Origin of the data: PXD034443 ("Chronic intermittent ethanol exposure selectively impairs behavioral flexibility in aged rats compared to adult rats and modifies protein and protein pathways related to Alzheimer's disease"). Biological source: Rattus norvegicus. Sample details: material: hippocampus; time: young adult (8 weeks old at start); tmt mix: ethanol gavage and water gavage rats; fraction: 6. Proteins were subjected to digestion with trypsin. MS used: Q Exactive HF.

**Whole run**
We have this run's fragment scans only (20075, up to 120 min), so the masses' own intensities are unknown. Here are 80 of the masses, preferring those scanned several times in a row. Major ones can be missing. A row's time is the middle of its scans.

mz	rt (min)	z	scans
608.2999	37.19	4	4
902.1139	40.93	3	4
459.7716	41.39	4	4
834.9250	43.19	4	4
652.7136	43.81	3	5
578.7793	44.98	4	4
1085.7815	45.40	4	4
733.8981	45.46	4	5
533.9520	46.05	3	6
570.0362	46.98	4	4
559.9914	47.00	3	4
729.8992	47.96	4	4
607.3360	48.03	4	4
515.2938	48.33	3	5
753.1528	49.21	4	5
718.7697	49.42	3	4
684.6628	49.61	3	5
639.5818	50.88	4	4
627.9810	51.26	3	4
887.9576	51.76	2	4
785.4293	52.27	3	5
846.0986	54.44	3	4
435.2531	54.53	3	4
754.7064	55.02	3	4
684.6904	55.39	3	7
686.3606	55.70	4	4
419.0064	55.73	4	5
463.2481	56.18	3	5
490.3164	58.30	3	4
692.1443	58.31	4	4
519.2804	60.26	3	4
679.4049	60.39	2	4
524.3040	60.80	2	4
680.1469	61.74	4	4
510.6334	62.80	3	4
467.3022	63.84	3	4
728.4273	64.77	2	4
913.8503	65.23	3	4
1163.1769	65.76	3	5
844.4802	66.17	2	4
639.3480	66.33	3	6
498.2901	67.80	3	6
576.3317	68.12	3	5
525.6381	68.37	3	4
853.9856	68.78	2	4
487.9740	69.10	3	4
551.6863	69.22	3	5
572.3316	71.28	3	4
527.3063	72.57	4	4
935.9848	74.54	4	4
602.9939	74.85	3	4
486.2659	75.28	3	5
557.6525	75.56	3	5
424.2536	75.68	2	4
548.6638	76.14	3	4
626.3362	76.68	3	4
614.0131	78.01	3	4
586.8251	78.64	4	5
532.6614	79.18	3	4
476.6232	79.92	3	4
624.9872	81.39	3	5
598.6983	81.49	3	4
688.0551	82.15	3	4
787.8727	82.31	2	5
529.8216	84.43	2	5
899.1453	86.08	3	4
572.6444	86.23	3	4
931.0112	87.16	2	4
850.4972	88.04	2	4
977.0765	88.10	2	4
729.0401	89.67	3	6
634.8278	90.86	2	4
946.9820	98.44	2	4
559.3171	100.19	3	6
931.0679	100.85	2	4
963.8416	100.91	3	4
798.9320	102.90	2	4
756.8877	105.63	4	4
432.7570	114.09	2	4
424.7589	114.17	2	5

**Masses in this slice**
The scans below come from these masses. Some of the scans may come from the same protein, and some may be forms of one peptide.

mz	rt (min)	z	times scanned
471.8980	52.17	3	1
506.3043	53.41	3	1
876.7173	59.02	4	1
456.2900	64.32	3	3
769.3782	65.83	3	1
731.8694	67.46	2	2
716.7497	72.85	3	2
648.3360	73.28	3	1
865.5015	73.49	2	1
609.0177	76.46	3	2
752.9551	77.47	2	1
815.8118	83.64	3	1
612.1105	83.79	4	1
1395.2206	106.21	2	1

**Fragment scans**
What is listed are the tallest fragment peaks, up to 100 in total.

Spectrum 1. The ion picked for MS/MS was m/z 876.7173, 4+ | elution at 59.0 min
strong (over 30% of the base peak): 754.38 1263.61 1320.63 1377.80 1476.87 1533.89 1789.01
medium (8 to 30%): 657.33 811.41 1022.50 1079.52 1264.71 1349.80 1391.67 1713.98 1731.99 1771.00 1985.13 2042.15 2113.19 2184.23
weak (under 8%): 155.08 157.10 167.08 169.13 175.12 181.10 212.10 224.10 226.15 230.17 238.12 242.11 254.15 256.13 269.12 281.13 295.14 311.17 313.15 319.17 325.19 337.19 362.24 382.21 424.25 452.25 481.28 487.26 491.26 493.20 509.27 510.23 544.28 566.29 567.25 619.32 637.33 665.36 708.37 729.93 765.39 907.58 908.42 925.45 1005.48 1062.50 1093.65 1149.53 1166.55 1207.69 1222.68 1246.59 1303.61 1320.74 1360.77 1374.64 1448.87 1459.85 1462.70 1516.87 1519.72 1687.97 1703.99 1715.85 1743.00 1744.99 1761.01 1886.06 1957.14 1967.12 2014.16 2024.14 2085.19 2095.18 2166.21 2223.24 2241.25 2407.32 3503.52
Peak identities:
175.12 → y1 +R
319.17 → y3 +GS
487.26 → y5 +PA
544.28 → y6 +G
657.33 → y7 +P(ox)
754.38 → y8 +P
811.41 → y9 +G
925.45 → y10 +N
1022.50 → y11 +P
1079.52 → y12 +G
1166.55 → y13 +S
1263.61 → y14 +P
1320.63 → y15 +G
1391.67 → y16 +A
1462.70 → y17 +A
1519.72 → y18 +G
1715.85 → y20 +PV
362.24 → b1 +(tmtpro)-G
907.58 → b3 +P(ox)K(tmtpro)
1093.65 → b5 +GE
1207.69 → b6 +N
1264.71 → b7 +G
1377.80 → b8 +I
1476.87 → b9 +V
1533.89 → b10 +G
1731.99 → b12 +PT
1789.01 → b13 +G
1886.06 → b14 +P
1985.13 → b15 +V
2042.15 → b16 +G
2113.19 → b17 +A
2184.23 → b18 +A
2241.25 → b19 +G
908.42 → y10-NH3
1005.48 → y11-NH3
1062.50 → y12-NH3
1149.53 → y13-NH3
1246.59 → y14-NH3
1303.61 → y15-NH3
1374.64 → y16-NH3
1360.77 → b8-NH3
1459.85 → b9-NH3
729.93 → b9-H2O²⁺
1516.87 → b10-NH3
1713.98 → b12-H2O
1771.00 → b13-H2O
1967.12 → b15-H2O
2024.14 → b16-H2O
2095.18 → b17-H2O
2166.21 → b18-H2O
2223.24 → b19-H2O
2407.32 → b21-H2O
1349.80 → a8
1448.87 → a9
1703.99 → a12
1761.01 → a13
1957.14 → a15
2014.16 → a16
2085.19 → a17
155.08 → int. GP
157.10 → int. VG
212.10 → int. PN
224.10 → int. GPS-H2O
238.12 → int. GPT-H2O
242.11 → int. GPS
254.15 → int. VGP
256.13 → int. GPT
269.12 → int. GPN
311.17 → int. GPVG
313.15 → int. GPTG
325.19 → int. PVGA
509.27 → int. PTGPVG
510.23 → int. PSGPNG
Top hit: (tmtpro)-GP(ox)K(tmtpro)GENGIVGPTGPVGAAGPSGPNGPP(ox)GPAGSR
Certainty: 0.90
Other possibilities: none
Source protein: Collagen alpha-2(I) chain (Col1a2, P02466)

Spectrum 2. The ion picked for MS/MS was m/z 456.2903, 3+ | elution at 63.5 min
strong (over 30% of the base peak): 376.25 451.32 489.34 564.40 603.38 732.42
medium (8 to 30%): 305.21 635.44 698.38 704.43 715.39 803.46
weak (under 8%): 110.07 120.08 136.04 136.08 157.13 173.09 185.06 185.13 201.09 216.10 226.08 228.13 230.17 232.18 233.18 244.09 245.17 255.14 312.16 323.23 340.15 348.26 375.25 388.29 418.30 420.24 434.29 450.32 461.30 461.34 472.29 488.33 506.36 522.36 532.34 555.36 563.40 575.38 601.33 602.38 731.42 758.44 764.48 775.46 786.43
Peak identities:
451.32 → y1 +K(tmtpro)
564.40 → y2 +L
635.44 → y3 +A
764.48 → y4 +E
376.25 → b1 +(tmtpro)-A
489.34 → b2 +L
603.38 → b3 +N
732.42 → b4 +E
803.46 → b5 +A
434.29 → y1-NH3
715.39 → b4-NH3
786.43 → b5-NH3
348.26 → a1
461.34 → a2
575.38 → a3
704.43 → a4
775.46 → a5
157.13 → int. AL-CO
173.09 → int. EA-CO
185.13 → int. AL
201.09 → int. EA
216.10 → int. NE-CO
226.08 → int. NE-H2O
228.13 → int. LN
244.09 → int. NE
305.21 → tag ion
Top hit: (tmtpro)-ALNEALK(tmtpro)
Certainty: 0.99
Other possibilities: none
Source protein: Alanine--tRNA ligase, cytoplasmic (Aars1, P50475)

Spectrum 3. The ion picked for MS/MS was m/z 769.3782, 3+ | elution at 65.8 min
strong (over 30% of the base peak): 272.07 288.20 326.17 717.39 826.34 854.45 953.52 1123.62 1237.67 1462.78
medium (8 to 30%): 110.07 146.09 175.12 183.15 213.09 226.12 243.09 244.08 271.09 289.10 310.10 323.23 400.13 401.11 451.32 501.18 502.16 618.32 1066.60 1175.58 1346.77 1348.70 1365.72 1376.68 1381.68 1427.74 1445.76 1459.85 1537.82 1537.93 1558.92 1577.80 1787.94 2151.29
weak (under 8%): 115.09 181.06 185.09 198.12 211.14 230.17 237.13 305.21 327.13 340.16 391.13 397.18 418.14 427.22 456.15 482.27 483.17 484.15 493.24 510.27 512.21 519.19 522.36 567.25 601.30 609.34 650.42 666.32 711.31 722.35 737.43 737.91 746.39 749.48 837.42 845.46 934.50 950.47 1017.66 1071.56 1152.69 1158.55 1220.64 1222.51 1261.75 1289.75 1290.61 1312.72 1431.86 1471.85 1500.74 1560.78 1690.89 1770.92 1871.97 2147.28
Peak identities:
175.12 → y1 +R
288.20 → y2 +I
618.32 → y5 +NTD
717.39 → y6 +V
854.45 → y7 +H
953.52 → y8 +V
1066.60 → y9 +I
1123.62 → y10 +G
1237.67 → y11 +N
1365.72 → y12 +Q
1462.78 → y13 +P
1577.80 → y14 +D
1690.89 → y15 +L
1787.94 → y16 +P
289.10 → b2 +QC(cam)
418.14 → b3 +E
519.19 → b4 +T
601.30 → y5-NH3
837.42 → y7-NH3
1220.64 → y11-NH3
1348.70 → y12-NH3
1445.76 → y13-NH3
1560.78 → y14-NH3
1770.92 → y16-NH3
1871.97 → y17-NH3
271.09 → b2-H2O
272.07 → b2-NH3
400.13 → b3-H2O
401.11 → b3-NH3
501.18 → b4-H2O
502.16 → b4-NH3
711.31 → b6-H2O
826.34 → b7-H2O
1222.51 → b11-H2O
183.15 → int. PL-CO
185.09 → int. DP-CO
198.12 → int. PQ-CO
211.14 → int. PL
213.09 → int. DP
226.12 → int. PQ
237.13 → int. VH
326.17 → int. PLD
340.16 → int. PQN
391.13 → int. C(cam)ET
397.18 → int. PQNG
427.22 → int. TPLD
510.27 → int. PQNGI
609.34 → int. PQNGIV
110.07 → imm(H)
Top hit: QC(cam)ETPLDPQNGIVHVNTDIR
Certainty: 0.99
Other possibilities: none
Source protein: Complement component receptor 1-like protein (Cr1l, Q63135)

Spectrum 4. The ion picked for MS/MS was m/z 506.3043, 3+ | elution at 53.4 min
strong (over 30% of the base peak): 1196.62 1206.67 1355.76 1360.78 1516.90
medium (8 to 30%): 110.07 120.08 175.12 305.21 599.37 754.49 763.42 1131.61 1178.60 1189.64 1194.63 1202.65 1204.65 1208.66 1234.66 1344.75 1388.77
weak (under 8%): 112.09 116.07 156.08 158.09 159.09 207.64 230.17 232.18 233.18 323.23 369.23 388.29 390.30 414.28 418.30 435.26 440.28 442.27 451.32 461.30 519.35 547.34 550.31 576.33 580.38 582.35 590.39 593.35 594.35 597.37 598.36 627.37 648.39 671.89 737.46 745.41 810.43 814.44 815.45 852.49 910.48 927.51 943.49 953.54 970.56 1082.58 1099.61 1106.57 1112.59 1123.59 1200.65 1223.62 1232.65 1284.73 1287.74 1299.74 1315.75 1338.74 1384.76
Peak identities:
175.12 → y1 +R
754.49 → y3 +FK(tmtpro)
435.26 → y4²⁺ +D
970.56 → y5 +T
1099.61 → y6 +E
550.31 → y6²⁺
418.30 → b1 +(tmtpro)-L
547.34 → b2 +E
648.39 → b3 +T
763.42 → b4 +D
910.48 → b5 +F
158.09 → y1-NH3
590.39 → y2-NH3
737.46 → y3-NH3
369.23 → y3-NH3²⁺
852.49 → y4-NH3
953.54 → y5-NH3
1082.58 → y6-NH3
745.41 → b4-H2O
390.30 → a1
519.35 → a2
1516.90 → parent
112.09 → imm(R-NH3)
120.08 → imm(F)
305.21 → tag ion
Top hit: (tmtpro)-LETDFK(tmtpro)R
Certainty: 0.98
Other possibilities: none
Source protein: Vesicle transport through interaction with t-SNAREs homolog 1A (Vti1a, Q9JI51)

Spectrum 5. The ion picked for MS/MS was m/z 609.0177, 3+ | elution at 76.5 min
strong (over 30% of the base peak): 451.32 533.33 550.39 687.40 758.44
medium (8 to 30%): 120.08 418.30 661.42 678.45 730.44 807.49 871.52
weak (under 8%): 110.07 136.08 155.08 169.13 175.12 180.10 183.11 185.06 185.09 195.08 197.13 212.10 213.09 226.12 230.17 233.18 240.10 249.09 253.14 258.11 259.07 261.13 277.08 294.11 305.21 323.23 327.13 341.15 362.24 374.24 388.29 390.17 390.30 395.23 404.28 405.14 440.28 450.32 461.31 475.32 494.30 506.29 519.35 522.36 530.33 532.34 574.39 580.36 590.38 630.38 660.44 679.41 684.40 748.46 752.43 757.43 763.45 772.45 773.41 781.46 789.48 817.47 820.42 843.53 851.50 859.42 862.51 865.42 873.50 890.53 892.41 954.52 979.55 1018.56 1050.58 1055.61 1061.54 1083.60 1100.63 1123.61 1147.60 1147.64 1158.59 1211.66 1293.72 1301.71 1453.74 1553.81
Peak identities:
451.32 → y1 +K(tmtpro)
550.39 → y2 +V
678.45 → y3 +Q
807.49 → y4 +E
954.52 → y5 +M(ox)
418.30 → b1 +(tmtpro)-L
533.33 → b2 +D
630.38 → b3 +P
687.40 → b4 +G
758.44 → b5 +A
871.52 → b6 +I
1018.56 → b7 +M(ox)
1147.60 → b8 +E
660.44 → y3-H2O
661.42 → y3-NH3
789.48 → y4-H2O
890.53 → y5-CH4SO
1050.58 → y6-NH3
1083.60 → b8-CH4SO
1211.66 → b9-CH4SO
390.30 → a1
730.44 → a5
843.53 → a6
155.08 → int. PG
185.09 → int. DP-CO
213.09 → int. DP
226.12 → int. PGA
240.10 → int. EQ-H2O
249.09 → int. M(ox)E-CO
258.11 → int. EQ
259.07 → int. M(ox)E-H2O
261.13 → int. IM(ox)
277.08 → int. M(ox)E
341.15 → int. DPGA
390.17 → int. IM(ox)E
405.14 → int. M(ox)EQ
305.21 → tag ion
Top hit: (tmtpro)-LDPGAIM(ox)EQVK(tmtpro)
Certainty: 0.99
Other possibilities: none
Source protein: Mitochondrial import inner membrane translocase subunit Tim13 (Timm13, P62076)

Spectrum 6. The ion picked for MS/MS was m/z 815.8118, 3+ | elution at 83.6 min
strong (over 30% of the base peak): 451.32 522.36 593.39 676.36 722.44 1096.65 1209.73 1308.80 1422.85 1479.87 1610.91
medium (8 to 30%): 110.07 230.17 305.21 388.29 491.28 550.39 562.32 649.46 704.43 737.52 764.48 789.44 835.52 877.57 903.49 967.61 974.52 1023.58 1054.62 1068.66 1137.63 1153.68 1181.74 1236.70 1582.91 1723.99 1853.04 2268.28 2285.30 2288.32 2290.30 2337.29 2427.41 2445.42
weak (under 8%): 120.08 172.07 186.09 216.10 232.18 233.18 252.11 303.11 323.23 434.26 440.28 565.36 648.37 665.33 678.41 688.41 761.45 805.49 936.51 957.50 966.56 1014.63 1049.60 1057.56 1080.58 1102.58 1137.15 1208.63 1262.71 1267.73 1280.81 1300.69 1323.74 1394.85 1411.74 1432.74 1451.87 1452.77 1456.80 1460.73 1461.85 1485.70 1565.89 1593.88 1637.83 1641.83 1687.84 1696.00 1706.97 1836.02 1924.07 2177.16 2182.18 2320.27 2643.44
Peak identities:
451.32 → y1 +K(tmtpro)
522.36 → y2 +A
593.39 → y3 +A
722.44 → y4 +E
835.52 → y5 +I
966.56 → y6 +M
1023.58 → y7 +G
1137.63 → y8 +N
1236.70 → y9 +V
737.52 → b1 +(tmtpro)-K(tmtpro)
967.61 → b3 +TE
1096.65 → b4 +E
1209.73 → b5 +I
1308.80 → b6 +V
1422.85 → b7 +N
1479.87 → b8 +G
1610.91 → b9 +M
1723.99 → b10 +I
1853.04 → b11 +E
1924.07 → b12 +A
704.43 → y4-H2O
1461.85 → b8-H2O
1593.88 → b9-NH3
1706.97 → b10-NH3
1836.02 → b11-NH3
1068.66 → a4
1181.74 → a5
1280.81 → a6
1394.85 → a7
1451.87 → a8
1582.91 → a9
1696.00 → a10
2445.42 → parent
172.07 → int. NG
303.11 → int. NGM
305.21 → tag ion
Top hit: (tmtpro)-K(tmtpro)TEEIVNGMIEAAK(tmtpro)
Certainty: 0.99
Other possibilities: none
Source protein: Alanine--tRNA ligase, cytoplasmic (Aars1, P50475)

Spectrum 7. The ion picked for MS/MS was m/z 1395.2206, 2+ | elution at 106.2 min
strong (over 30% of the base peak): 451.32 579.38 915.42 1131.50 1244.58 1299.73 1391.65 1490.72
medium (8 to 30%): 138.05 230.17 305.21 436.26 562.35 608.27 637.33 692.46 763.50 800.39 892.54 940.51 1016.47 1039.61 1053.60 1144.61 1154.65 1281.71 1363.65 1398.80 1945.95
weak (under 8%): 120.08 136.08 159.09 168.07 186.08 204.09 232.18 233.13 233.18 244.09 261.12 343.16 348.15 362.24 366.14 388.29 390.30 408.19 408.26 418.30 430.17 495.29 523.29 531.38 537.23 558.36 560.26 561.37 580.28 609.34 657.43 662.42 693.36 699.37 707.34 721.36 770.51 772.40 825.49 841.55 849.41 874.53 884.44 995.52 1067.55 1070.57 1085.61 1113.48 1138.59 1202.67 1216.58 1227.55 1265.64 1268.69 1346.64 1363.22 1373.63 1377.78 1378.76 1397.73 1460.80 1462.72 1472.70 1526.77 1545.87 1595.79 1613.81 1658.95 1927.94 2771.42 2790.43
Peak identities:
451.32 → y1 +K(tmtpro)
579.38 → y2 +Q
692.46 → y3 +I
763.50 → y4 +A
892.54 → y5 +E
1039.61 → y6 +F
1202.67 → y7 +Y
1299.73 → y8 +P
1398.80 → y9 +V
1545.87 → y10 +F
1658.95 → y11 +L
995.52 → y14²⁺ +DTD
436.26 → b1 +(tmtpro)-M
523.29 → b2 +S
637.33 → b3 +N
800.39 → b4 +Y
915.42 → b5 +D
1016.47 → b6 +T
1131.50 → b7 +D
1244.58 → b8 +L
1391.65 → b9 +F
1490.72 → b10 +V
561.37 → y2-H2O
562.35 → y2-NH3
874.53 → y5-H2O
1281.71 → y8-H2O
1113.48 → b7-H2O
1227.55 → b8-NH3
1373.63 → b9-H2O
1472.70 → b10-H2O
408.26 → a1
495.29 → a2
609.34 → a3
772.40 → a4
1216.58 → a8
1363.65 → a9
1462.72 → a10
233.13 → int. PY-CO
261.12 → int. PY
348.15 → int. FEA
408.19 → int. PYF
537.23 → int. PYFE
608.27 → int. PYFEA
721.36 → int. PYFEAI
120.08 → imm(F)
136.08 → imm(Y)
305.21 → tag ion
Top hit: (tmtpro)-MSNYDTDLFVPYFEAIQK(tmtpro)
Certainty: 0.99
Other possibilities: none
Source protein: Alanine--tRNA ligase, cytoplasmic (Aars1, P50475)

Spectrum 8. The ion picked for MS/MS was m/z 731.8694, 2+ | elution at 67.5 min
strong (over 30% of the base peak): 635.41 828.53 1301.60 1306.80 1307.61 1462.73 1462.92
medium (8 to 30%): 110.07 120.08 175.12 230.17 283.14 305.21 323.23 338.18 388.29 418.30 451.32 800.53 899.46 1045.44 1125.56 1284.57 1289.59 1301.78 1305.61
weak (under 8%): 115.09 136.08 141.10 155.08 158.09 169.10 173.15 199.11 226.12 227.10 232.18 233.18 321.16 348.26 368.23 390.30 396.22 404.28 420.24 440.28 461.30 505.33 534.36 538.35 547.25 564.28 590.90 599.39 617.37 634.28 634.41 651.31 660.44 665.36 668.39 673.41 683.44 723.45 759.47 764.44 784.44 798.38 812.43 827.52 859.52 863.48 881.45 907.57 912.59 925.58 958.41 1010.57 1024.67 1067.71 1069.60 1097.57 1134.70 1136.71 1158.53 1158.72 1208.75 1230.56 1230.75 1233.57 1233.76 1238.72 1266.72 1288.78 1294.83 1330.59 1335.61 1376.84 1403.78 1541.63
Peak identities:
175.12 → y1 +R
338.18 → y2 +Y
564.28 → y4 +PE
651.31 → y5 +S
798.38 → y6 +F
958.41 → y7 +C(cam)
1045.44 → y8 +S
418.30 → b1 +(tmtpro)-L
505.33 → b2 +S
665.36 → b3 +C(cam)
812.43 → b4 +F
899.46 → b5 +S
1125.56 → b7 +PE
158.09 → y1-NH3
321.16 → y2-NH3
547.25 → y4-NH3
634.28 → y5-NH3
881.45 → b5-H2O
390.30 → a1
784.44 → a4
1097.57 → a7
1462.73 → parent
120.08 → imm(F)
136.08 → imm(Y)
305.21 → tag ion
Top hit: (tmtpro)-LSC(cam)FSPEYR
Certainty: 0.90
Other possibilities: none
Source protein: Synaptic vesicle glycoprotein 2A (Sv2a, Q02563)

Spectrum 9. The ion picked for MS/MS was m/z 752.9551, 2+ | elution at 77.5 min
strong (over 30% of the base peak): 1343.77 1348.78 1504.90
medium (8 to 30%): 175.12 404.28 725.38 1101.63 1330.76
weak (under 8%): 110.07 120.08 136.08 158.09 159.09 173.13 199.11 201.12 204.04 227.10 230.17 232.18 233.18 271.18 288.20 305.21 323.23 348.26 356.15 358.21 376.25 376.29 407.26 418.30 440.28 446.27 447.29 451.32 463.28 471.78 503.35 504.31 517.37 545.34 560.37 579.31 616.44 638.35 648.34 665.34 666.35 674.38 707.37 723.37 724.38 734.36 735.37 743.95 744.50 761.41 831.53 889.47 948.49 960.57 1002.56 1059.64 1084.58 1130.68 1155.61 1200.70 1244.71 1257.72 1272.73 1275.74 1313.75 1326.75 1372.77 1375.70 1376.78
Peak identities:
175.12 → y1 +R
288.20 → y2 +L
446.27 → y4 +AS
545.34 → y5 +V
674.38 → y6 +E
761.41 → y7 +S
889.47 → y8 +Q
1002.56 → y9 +L
1101.63 → y10 +V
404.28 → b1 +(tmtpro)-V
503.35 → b2 +V
616.44 → b3 +L
744.50 → b4 +Q
831.53 → b5 +S
960.57 → b6 +E
1059.64 → b7 +V
1130.68 → b8 +A
158.09 → y1-NH3
271.18 → y2-NH3
358.21 → y3-NH3
376.29 → a1
743.95 → parent-H2O²⁺
1504.90 → parent
305.21 → tag ion
Top hit: (tmtpro)-VVLQSEVASLR
Certainty: 0.99
Other possibilities: none
Source protein: Signal-induced proliferation-associated 1 like 3 (Sipa1l3, F1LYG2)

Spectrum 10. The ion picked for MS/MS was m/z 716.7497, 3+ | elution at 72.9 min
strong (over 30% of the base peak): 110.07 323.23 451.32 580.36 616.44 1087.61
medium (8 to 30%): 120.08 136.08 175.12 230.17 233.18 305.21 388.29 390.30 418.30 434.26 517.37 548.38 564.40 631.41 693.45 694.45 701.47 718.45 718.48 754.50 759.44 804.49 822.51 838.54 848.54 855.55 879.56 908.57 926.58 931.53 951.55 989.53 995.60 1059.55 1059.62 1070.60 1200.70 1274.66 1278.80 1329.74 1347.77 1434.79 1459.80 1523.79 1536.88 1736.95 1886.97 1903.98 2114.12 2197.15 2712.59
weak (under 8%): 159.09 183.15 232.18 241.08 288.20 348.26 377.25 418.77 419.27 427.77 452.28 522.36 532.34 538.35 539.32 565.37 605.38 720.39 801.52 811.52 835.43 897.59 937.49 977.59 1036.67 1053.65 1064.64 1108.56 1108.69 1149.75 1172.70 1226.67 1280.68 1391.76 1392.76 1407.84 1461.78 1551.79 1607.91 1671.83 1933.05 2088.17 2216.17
Peak identities:
451.32 → y1 +K(tmtpro)
580.36 → y2 +E
693.45 → y3 +L
418.30 → b1 +(tmtpro)-I
517.37 → b2 +V
616.44 → b3 +V
377.25 → b4²⁺ +H
427.77 → b5²⁺ +T
804.49 → y4-NH3
418.77 → b5-H2O²⁺
390.30 → a1
110.07 → imm(H)
305.21 → tag ion
419.27 → b5-H2O²⁺+i
Top hit: (tmtpro)-IVVHTAC(cam)IEQLEK(tmtpro)
Certainty: 0.99
Other possibilities: none
Source protein: Diacylglycerol kinase iota (Dgki, F1MAB7)

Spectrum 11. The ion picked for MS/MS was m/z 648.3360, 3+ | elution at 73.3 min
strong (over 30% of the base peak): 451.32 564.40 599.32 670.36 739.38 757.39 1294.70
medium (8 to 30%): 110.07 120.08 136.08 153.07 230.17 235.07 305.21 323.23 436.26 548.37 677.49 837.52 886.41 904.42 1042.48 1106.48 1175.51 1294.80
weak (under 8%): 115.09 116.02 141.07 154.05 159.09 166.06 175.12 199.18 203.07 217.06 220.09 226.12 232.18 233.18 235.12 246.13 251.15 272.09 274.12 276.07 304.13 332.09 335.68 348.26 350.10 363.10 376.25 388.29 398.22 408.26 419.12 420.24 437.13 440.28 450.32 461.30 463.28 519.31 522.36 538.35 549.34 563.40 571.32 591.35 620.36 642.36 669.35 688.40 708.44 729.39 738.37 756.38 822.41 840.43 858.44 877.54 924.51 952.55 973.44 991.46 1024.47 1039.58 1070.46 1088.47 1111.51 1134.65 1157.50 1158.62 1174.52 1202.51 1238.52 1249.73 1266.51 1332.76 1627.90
Peak identities:
451.32 → y1 +K(tmtpro)
564.40 → y2 +I
677.49 → y3 +L
837.52 → y4 +C(cam)
952.55 → y5 +D
1039.58 → y6 +S
436.26 → b1 +(tmtpro)-M
599.32 → b2 +Y
670.36 → b3 +A
757.39 → b4 +S
904.42 → b5 +M(ox)
991.46 → b6 +S
1106.48 → b7 +D
1266.51 → b8 +C(cam)
739.38 → b4-H2O
840.43 → b5-CH4SO
886.41 → b5-H2O
973.44 → b6-H2O
1042.48 → b7-CH4SO
1088.47 → b7-H2O
1202.51 → b8-CH4SO
408.26 → a1
571.32 → a2
642.36 → a3
729.39 → a4
1238.52 → a8
203.07 → int. SD
217.06 → int. SM(ox)-H2O
235.07 → int. SM(ox)
246.13 → int. C(cam)L-CO
274.12 → int. C(cam)L
276.07 → int. DC(cam)
332.09 → int. M(ox)SD-H2O
350.10 → int. M(ox)SD
363.10 → int. SDC(cam)
437.13 → int. SM(ox)SD
136.08 → imm(Y)
305.21 → tag ion
Top hit: (tmtpro)-MYASM(ox)SDC(cam)LIK(tmtpro)
Certainty: 0.99
Other possibilities: none
Source protein: Mitochondrial glutamate carrier 1 (Slc25a22, A0A0G2K5L2)

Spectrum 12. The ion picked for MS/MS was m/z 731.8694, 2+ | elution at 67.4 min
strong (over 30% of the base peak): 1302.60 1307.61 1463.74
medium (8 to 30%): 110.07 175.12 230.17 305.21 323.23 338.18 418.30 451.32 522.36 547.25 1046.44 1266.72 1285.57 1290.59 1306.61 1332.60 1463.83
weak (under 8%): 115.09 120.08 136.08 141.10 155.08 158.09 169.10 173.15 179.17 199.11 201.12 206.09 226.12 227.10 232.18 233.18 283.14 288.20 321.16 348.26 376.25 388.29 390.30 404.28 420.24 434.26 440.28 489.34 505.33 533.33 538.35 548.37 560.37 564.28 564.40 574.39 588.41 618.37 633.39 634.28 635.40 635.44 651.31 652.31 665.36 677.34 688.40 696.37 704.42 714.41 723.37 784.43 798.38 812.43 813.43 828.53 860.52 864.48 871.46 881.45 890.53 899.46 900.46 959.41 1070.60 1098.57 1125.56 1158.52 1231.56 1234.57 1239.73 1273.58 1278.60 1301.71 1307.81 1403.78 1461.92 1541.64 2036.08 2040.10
Same precursor as scan 8 and at about the same time. Shared peaks include scan 8's b4, b5, b7, y1, y2, y4, y5 and y6.
Peak identities:
175.12 → y1 +R
338.18 → y2 +Y
564.28 → y4 +PE
651.31 → y5 +S
798.38 → y6 +F
418.30 → b1 +(tmtpro)-L
505.33 → b2 +S
665.36 → b3 +C(cam)
812.43 → b4 +F
899.46 → b5 +S
1125.56 → b7 +PE
158.09 → y1-NH3
321.16 → y2-NH3
547.25 → y4-NH3
634.28 → y5-NH3
881.45 → b5-H2O
390.30 → a1
784.43 → a4
871.46 → a5
120.08 → imm(F)
136.08 → imm(Y)
305.21 → tag ion
900.46 → b5+i
Top hit: (tmtpro)-LSC(cam)FSPEYR
Certainty: 0.99
Other possibilities: none
Source protein: Synaptic vesicle glycoprotein 2A (Sv2a, Q02563)

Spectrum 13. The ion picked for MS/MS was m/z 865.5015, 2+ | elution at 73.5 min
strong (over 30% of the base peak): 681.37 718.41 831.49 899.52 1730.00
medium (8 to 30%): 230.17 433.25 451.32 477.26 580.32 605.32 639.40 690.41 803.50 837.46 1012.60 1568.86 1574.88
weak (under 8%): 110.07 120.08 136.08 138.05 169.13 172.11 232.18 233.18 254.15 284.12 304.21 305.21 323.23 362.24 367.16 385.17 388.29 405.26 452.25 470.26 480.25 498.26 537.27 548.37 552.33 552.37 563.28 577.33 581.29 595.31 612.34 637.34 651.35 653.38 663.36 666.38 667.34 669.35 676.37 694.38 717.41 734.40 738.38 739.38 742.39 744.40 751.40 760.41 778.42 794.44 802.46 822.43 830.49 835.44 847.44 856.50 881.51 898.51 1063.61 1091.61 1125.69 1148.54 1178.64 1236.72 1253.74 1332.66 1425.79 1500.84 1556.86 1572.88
Peak identities:
451.32 → y1 +K(tmtpro)
552.37 → y2 +T
639.40 → y3 +S
802.46 → y4 +Y
899.52 → y5 +P
1012.60 → y6 +I
1125.69 → y7 +L
1253.74 → y8 +Q
362.24 → b1 +(tmtpro)-G
477.26 → b2 +D
605.32 → b3 +Q
718.41 → b4 +L
831.49 → b5 +I
1091.61 → b7 +PY
1178.64 → b8 +S
881.51 → y5-H2O
1236.72 → y8-NH3
577.33 → a3
690.41 → a4
803.50 → a5
1063.61 → a7
856.50 → parent-H2O²⁺
1730.00 → parent
470.26 → int. DQLI
136.08 → imm(Y)
305.21 → tag ion
Top hit: (tmtpro)-GDQLIPYSTK(tmtpro)
Certainty: 0.99
Other possibilities: none
Source protein: Transmembrane protein 43 (Tmem43, Q5XIP9)

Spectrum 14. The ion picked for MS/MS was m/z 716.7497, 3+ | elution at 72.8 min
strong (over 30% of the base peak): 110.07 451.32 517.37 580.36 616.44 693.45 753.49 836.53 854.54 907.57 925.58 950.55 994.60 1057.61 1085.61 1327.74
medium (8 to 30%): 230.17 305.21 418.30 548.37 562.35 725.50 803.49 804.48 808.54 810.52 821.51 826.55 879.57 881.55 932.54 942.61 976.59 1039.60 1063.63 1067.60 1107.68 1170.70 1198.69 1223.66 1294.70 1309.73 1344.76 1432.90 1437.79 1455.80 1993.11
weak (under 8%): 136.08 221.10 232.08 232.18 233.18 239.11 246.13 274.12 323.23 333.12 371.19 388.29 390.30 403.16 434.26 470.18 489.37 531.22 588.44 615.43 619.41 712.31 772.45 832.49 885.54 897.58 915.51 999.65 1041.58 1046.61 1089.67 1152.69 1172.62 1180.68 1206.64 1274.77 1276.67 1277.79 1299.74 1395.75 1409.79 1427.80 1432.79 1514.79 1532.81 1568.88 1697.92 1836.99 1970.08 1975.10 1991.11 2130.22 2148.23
Same precursor as scan 10 and at about the same time. The peaks in common include that scan's b1, b2, b3, y1, y2 and y3.
Peak identities:
451.32 → y1 +K(tmtpro)
580.36 → y2 +E
693.45 → y3 +L
821.51 → y4 +Q
950.55 → y5 +E
1063.63 → y6 +I
1223.66 → y7 +C(cam)
1294.70 → y8 +A
1395.75 → y9 +T
1532.81 → y10 +H
418.30 → b1 +(tmtpro)-I
517.37 → b2 +V
616.44 → b3 +V
753.49 → b4 +H
854.54 → b5 +T
925.58 → b6 +A
1085.61 → b7 +C(cam)
1198.69 → b8 +I
1327.74 → b9 +E
1455.80 → b10 +Q
1568.88 → b11 +L
1697.92 → b12 +E
562.35 → y2-H2O
803.49 → y4-H2O
804.48 → y4-NH3
932.54 → y5-H2O
1046.61 → y6-NH3
1206.64 → y7-NH3
1514.79 → y10-H2O
836.53 → b5-H2O
907.57 → b6-H2O
1067.60 → b7-H2O
1180.68 → b8-H2O
1309.73 → b9-H2O
1437.79 → b10-H2O
390.30 → a1
489.37 → a2
588.44 → a3
725.50 → a4
826.55 → a5
897.58 → a6
1057.61 → a7
1170.70 → a8
1299.74 → a9
1427.80 → a10
2148.23 → parent
221.10 → int. HT-H2O
232.08 → int. AC(cam)
239.11 → int. HT
246.13 → int. C(cam)I-CO
274.12 → int. C(cam)I
333.12 → int. TAC(cam)
371.19 → int. IEQ
403.16 → int. C(cam)IE
470.18 → int. HTAC(cam)
531.22 → int. C(cam)IEQ
110.07 → imm(H)
305.21 → tag ion
Top hit: (tmtpro)-IVVHTAC(cam)IEQLEK(tmtpro)
Certainty: 0.99
Other possibilities: none
Source protein: Diacylglycerol kinase iota (Dgki, F1MAB7)

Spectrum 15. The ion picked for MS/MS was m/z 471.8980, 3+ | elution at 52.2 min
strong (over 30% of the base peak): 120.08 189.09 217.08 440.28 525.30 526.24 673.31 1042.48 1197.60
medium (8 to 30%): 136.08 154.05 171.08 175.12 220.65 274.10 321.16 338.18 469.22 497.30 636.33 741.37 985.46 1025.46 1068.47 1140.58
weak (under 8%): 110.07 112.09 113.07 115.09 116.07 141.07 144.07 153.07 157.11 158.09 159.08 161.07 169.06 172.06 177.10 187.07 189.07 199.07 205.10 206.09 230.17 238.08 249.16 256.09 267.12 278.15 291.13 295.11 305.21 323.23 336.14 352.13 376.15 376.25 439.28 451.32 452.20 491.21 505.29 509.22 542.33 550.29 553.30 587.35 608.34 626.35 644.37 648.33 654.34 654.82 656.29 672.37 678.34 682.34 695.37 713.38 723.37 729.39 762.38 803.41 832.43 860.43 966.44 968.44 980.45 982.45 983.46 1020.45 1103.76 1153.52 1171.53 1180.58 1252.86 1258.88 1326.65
Peak identities:
175.12 → y1 +R
338.18 → y2 +Y
469.22 → y3 +M
526.24 → y4 +G
673.31 → y5 +F
741.37 → b4
157.11 → y1-H2O
158.09 → y1-NH3
321.16 → y2-NH3
452.20 → y3-NH3
509.22 → y4-NH3
656.29 → y5-NH3
723.37 → b4-H2O
713.38 → a4
336.14 → int. FGM
352.13 → int. GMY
112.09 → imm(R-NH3)
120.08 → imm(F)
136.08 → imm(Y)
305.21 → tag ion
Top hit: (tmtpro)-SEGYFGMYR
Certainty: 0.99
Other possibilities: none
Source protein: Mitochondrial glutamate carrier 1 (Slc25a22, A0A0G2K5L2)

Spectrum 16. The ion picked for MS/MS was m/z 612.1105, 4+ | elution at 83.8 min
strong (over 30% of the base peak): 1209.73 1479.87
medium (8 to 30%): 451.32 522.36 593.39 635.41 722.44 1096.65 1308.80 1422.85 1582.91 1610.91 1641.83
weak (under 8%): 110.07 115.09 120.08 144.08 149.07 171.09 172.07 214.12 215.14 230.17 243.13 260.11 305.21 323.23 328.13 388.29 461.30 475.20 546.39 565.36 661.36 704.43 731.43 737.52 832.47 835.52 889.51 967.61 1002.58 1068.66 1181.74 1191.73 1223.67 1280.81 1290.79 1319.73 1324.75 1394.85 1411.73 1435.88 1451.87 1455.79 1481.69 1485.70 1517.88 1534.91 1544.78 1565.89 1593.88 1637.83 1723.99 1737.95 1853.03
The same neutral mass as scan 6, in a different charge state and at about the same time. Recurring here: scan 6's b9, b10, b11, y1, y2, y3, y4 and y5.
Peak identities:
451.32 → y1 +K(tmtpro)
522.36 → y2 +A
593.39 → y3 +A
722.44 → y4 +E
835.52 → y5 +I
737.52 → b1 +(tmtpro)-K(tmtpro)
967.61 → b3 +TE
1096.65 → b4 +E
1209.73 → b5 +I
1308.80 → b6 +V
1422.85 → b7 +N
1479.87 → b8 +G
1610.91 → b9 +M
1723.99 → b10 +I
1853.03 → b11 +E
704.43 → y4-H2O
1191.73 → b5-H2O
1290.79 → b6-H2O
731.43 → b8-H2O²⁺
1593.88 → b9-NH3
1068.66 → a4
1181.74 → a5
1280.81 → a6
1394.85 → a7
1451.87 → a8
1582.91 → a9
172.07 → int. NG
214.12 → int. VN
215.14 → int. EI-CO
243.13 → int. EI
305.21 → tag ion
Top hit: (tmtpro)-K(tmtpro)TEEIVNGMIEAAK(tmtpro)
Certainty: 0.99
Other possibilities: none
Source protein: Alanine--tRNA ligase, cytoplasmic (Aars1, P50475)

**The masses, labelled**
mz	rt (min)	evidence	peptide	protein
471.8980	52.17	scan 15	(tmtpro)-SEGYFGMYR	Slc25a22
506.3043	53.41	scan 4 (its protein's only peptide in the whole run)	(tmtpro)-LETDFK(tmtpro)R	Vti1a (rests on one peptide)
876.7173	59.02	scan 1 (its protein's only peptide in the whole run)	(tmtpro)-GP(ox)K(tmtpro)GENGIVGPTGPVGAAGPSGPNGPP(ox)GPAGSR	Col1a2 (rests on one peptide)
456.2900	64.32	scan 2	(tmtpro)-ALNEALK(tmtpro)	Aars1
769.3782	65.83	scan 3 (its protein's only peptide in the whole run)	QC(cam)ETPLDPQNGIVHVNTDIR	Cr1l (rests on one peptide)
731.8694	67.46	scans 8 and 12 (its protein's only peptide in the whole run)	(tmtpro)-LSC(cam)FSPEYR	Sv2a (rests on one peptide)
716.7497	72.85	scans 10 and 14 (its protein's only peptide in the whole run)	(tmtpro)-IVVHTAC(cam)IEQLEK(tmtpro)	Dgki (rests on one peptide)
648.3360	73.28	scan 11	(tmtpro)-MYASM(ox)SDC(cam)LIK(tmtpro)	Slc25a22
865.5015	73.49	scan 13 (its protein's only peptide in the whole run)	(tmtpro)-GDQLIPYSTK(tmtpro)	Tmem43 (rests on one peptide)
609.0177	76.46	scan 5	(tmtpro)-LDPGAIM(ox)EQVK(tmtpro)	Timm13
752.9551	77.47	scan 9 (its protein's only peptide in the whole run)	(tmtpro)-VVLQSEVASLR	Sipa1l3 (rests on one peptide)
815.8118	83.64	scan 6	(tmtpro)-K(tmtpro)TEEIVNGMIEAAK(tmtpro)	Aars1
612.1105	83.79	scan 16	(tmtpro)-K(tmtpro)TEEIVNGMIEAAK(tmtpro)	Aars1
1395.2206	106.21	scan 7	(tmtpro)-MSNYDTDLFVPYFEAIQK(tmtpro)	Aars1

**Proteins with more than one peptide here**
- Scans 2, 6, 7 and 16: 3 peptides of Alanine--tRNA ligase, cytoplasmic (Aars1, P50475). These scans cover residues 255-272, 651-664 and 870-876 of its 968 residues.
- Scans 11 and 15: 2 peptides of Mitochondrial glutamate carrier 1 (Slc25a22, A0A0G2K5L2). These scans cover residues 45-55 and 59-67 of its 323 residues.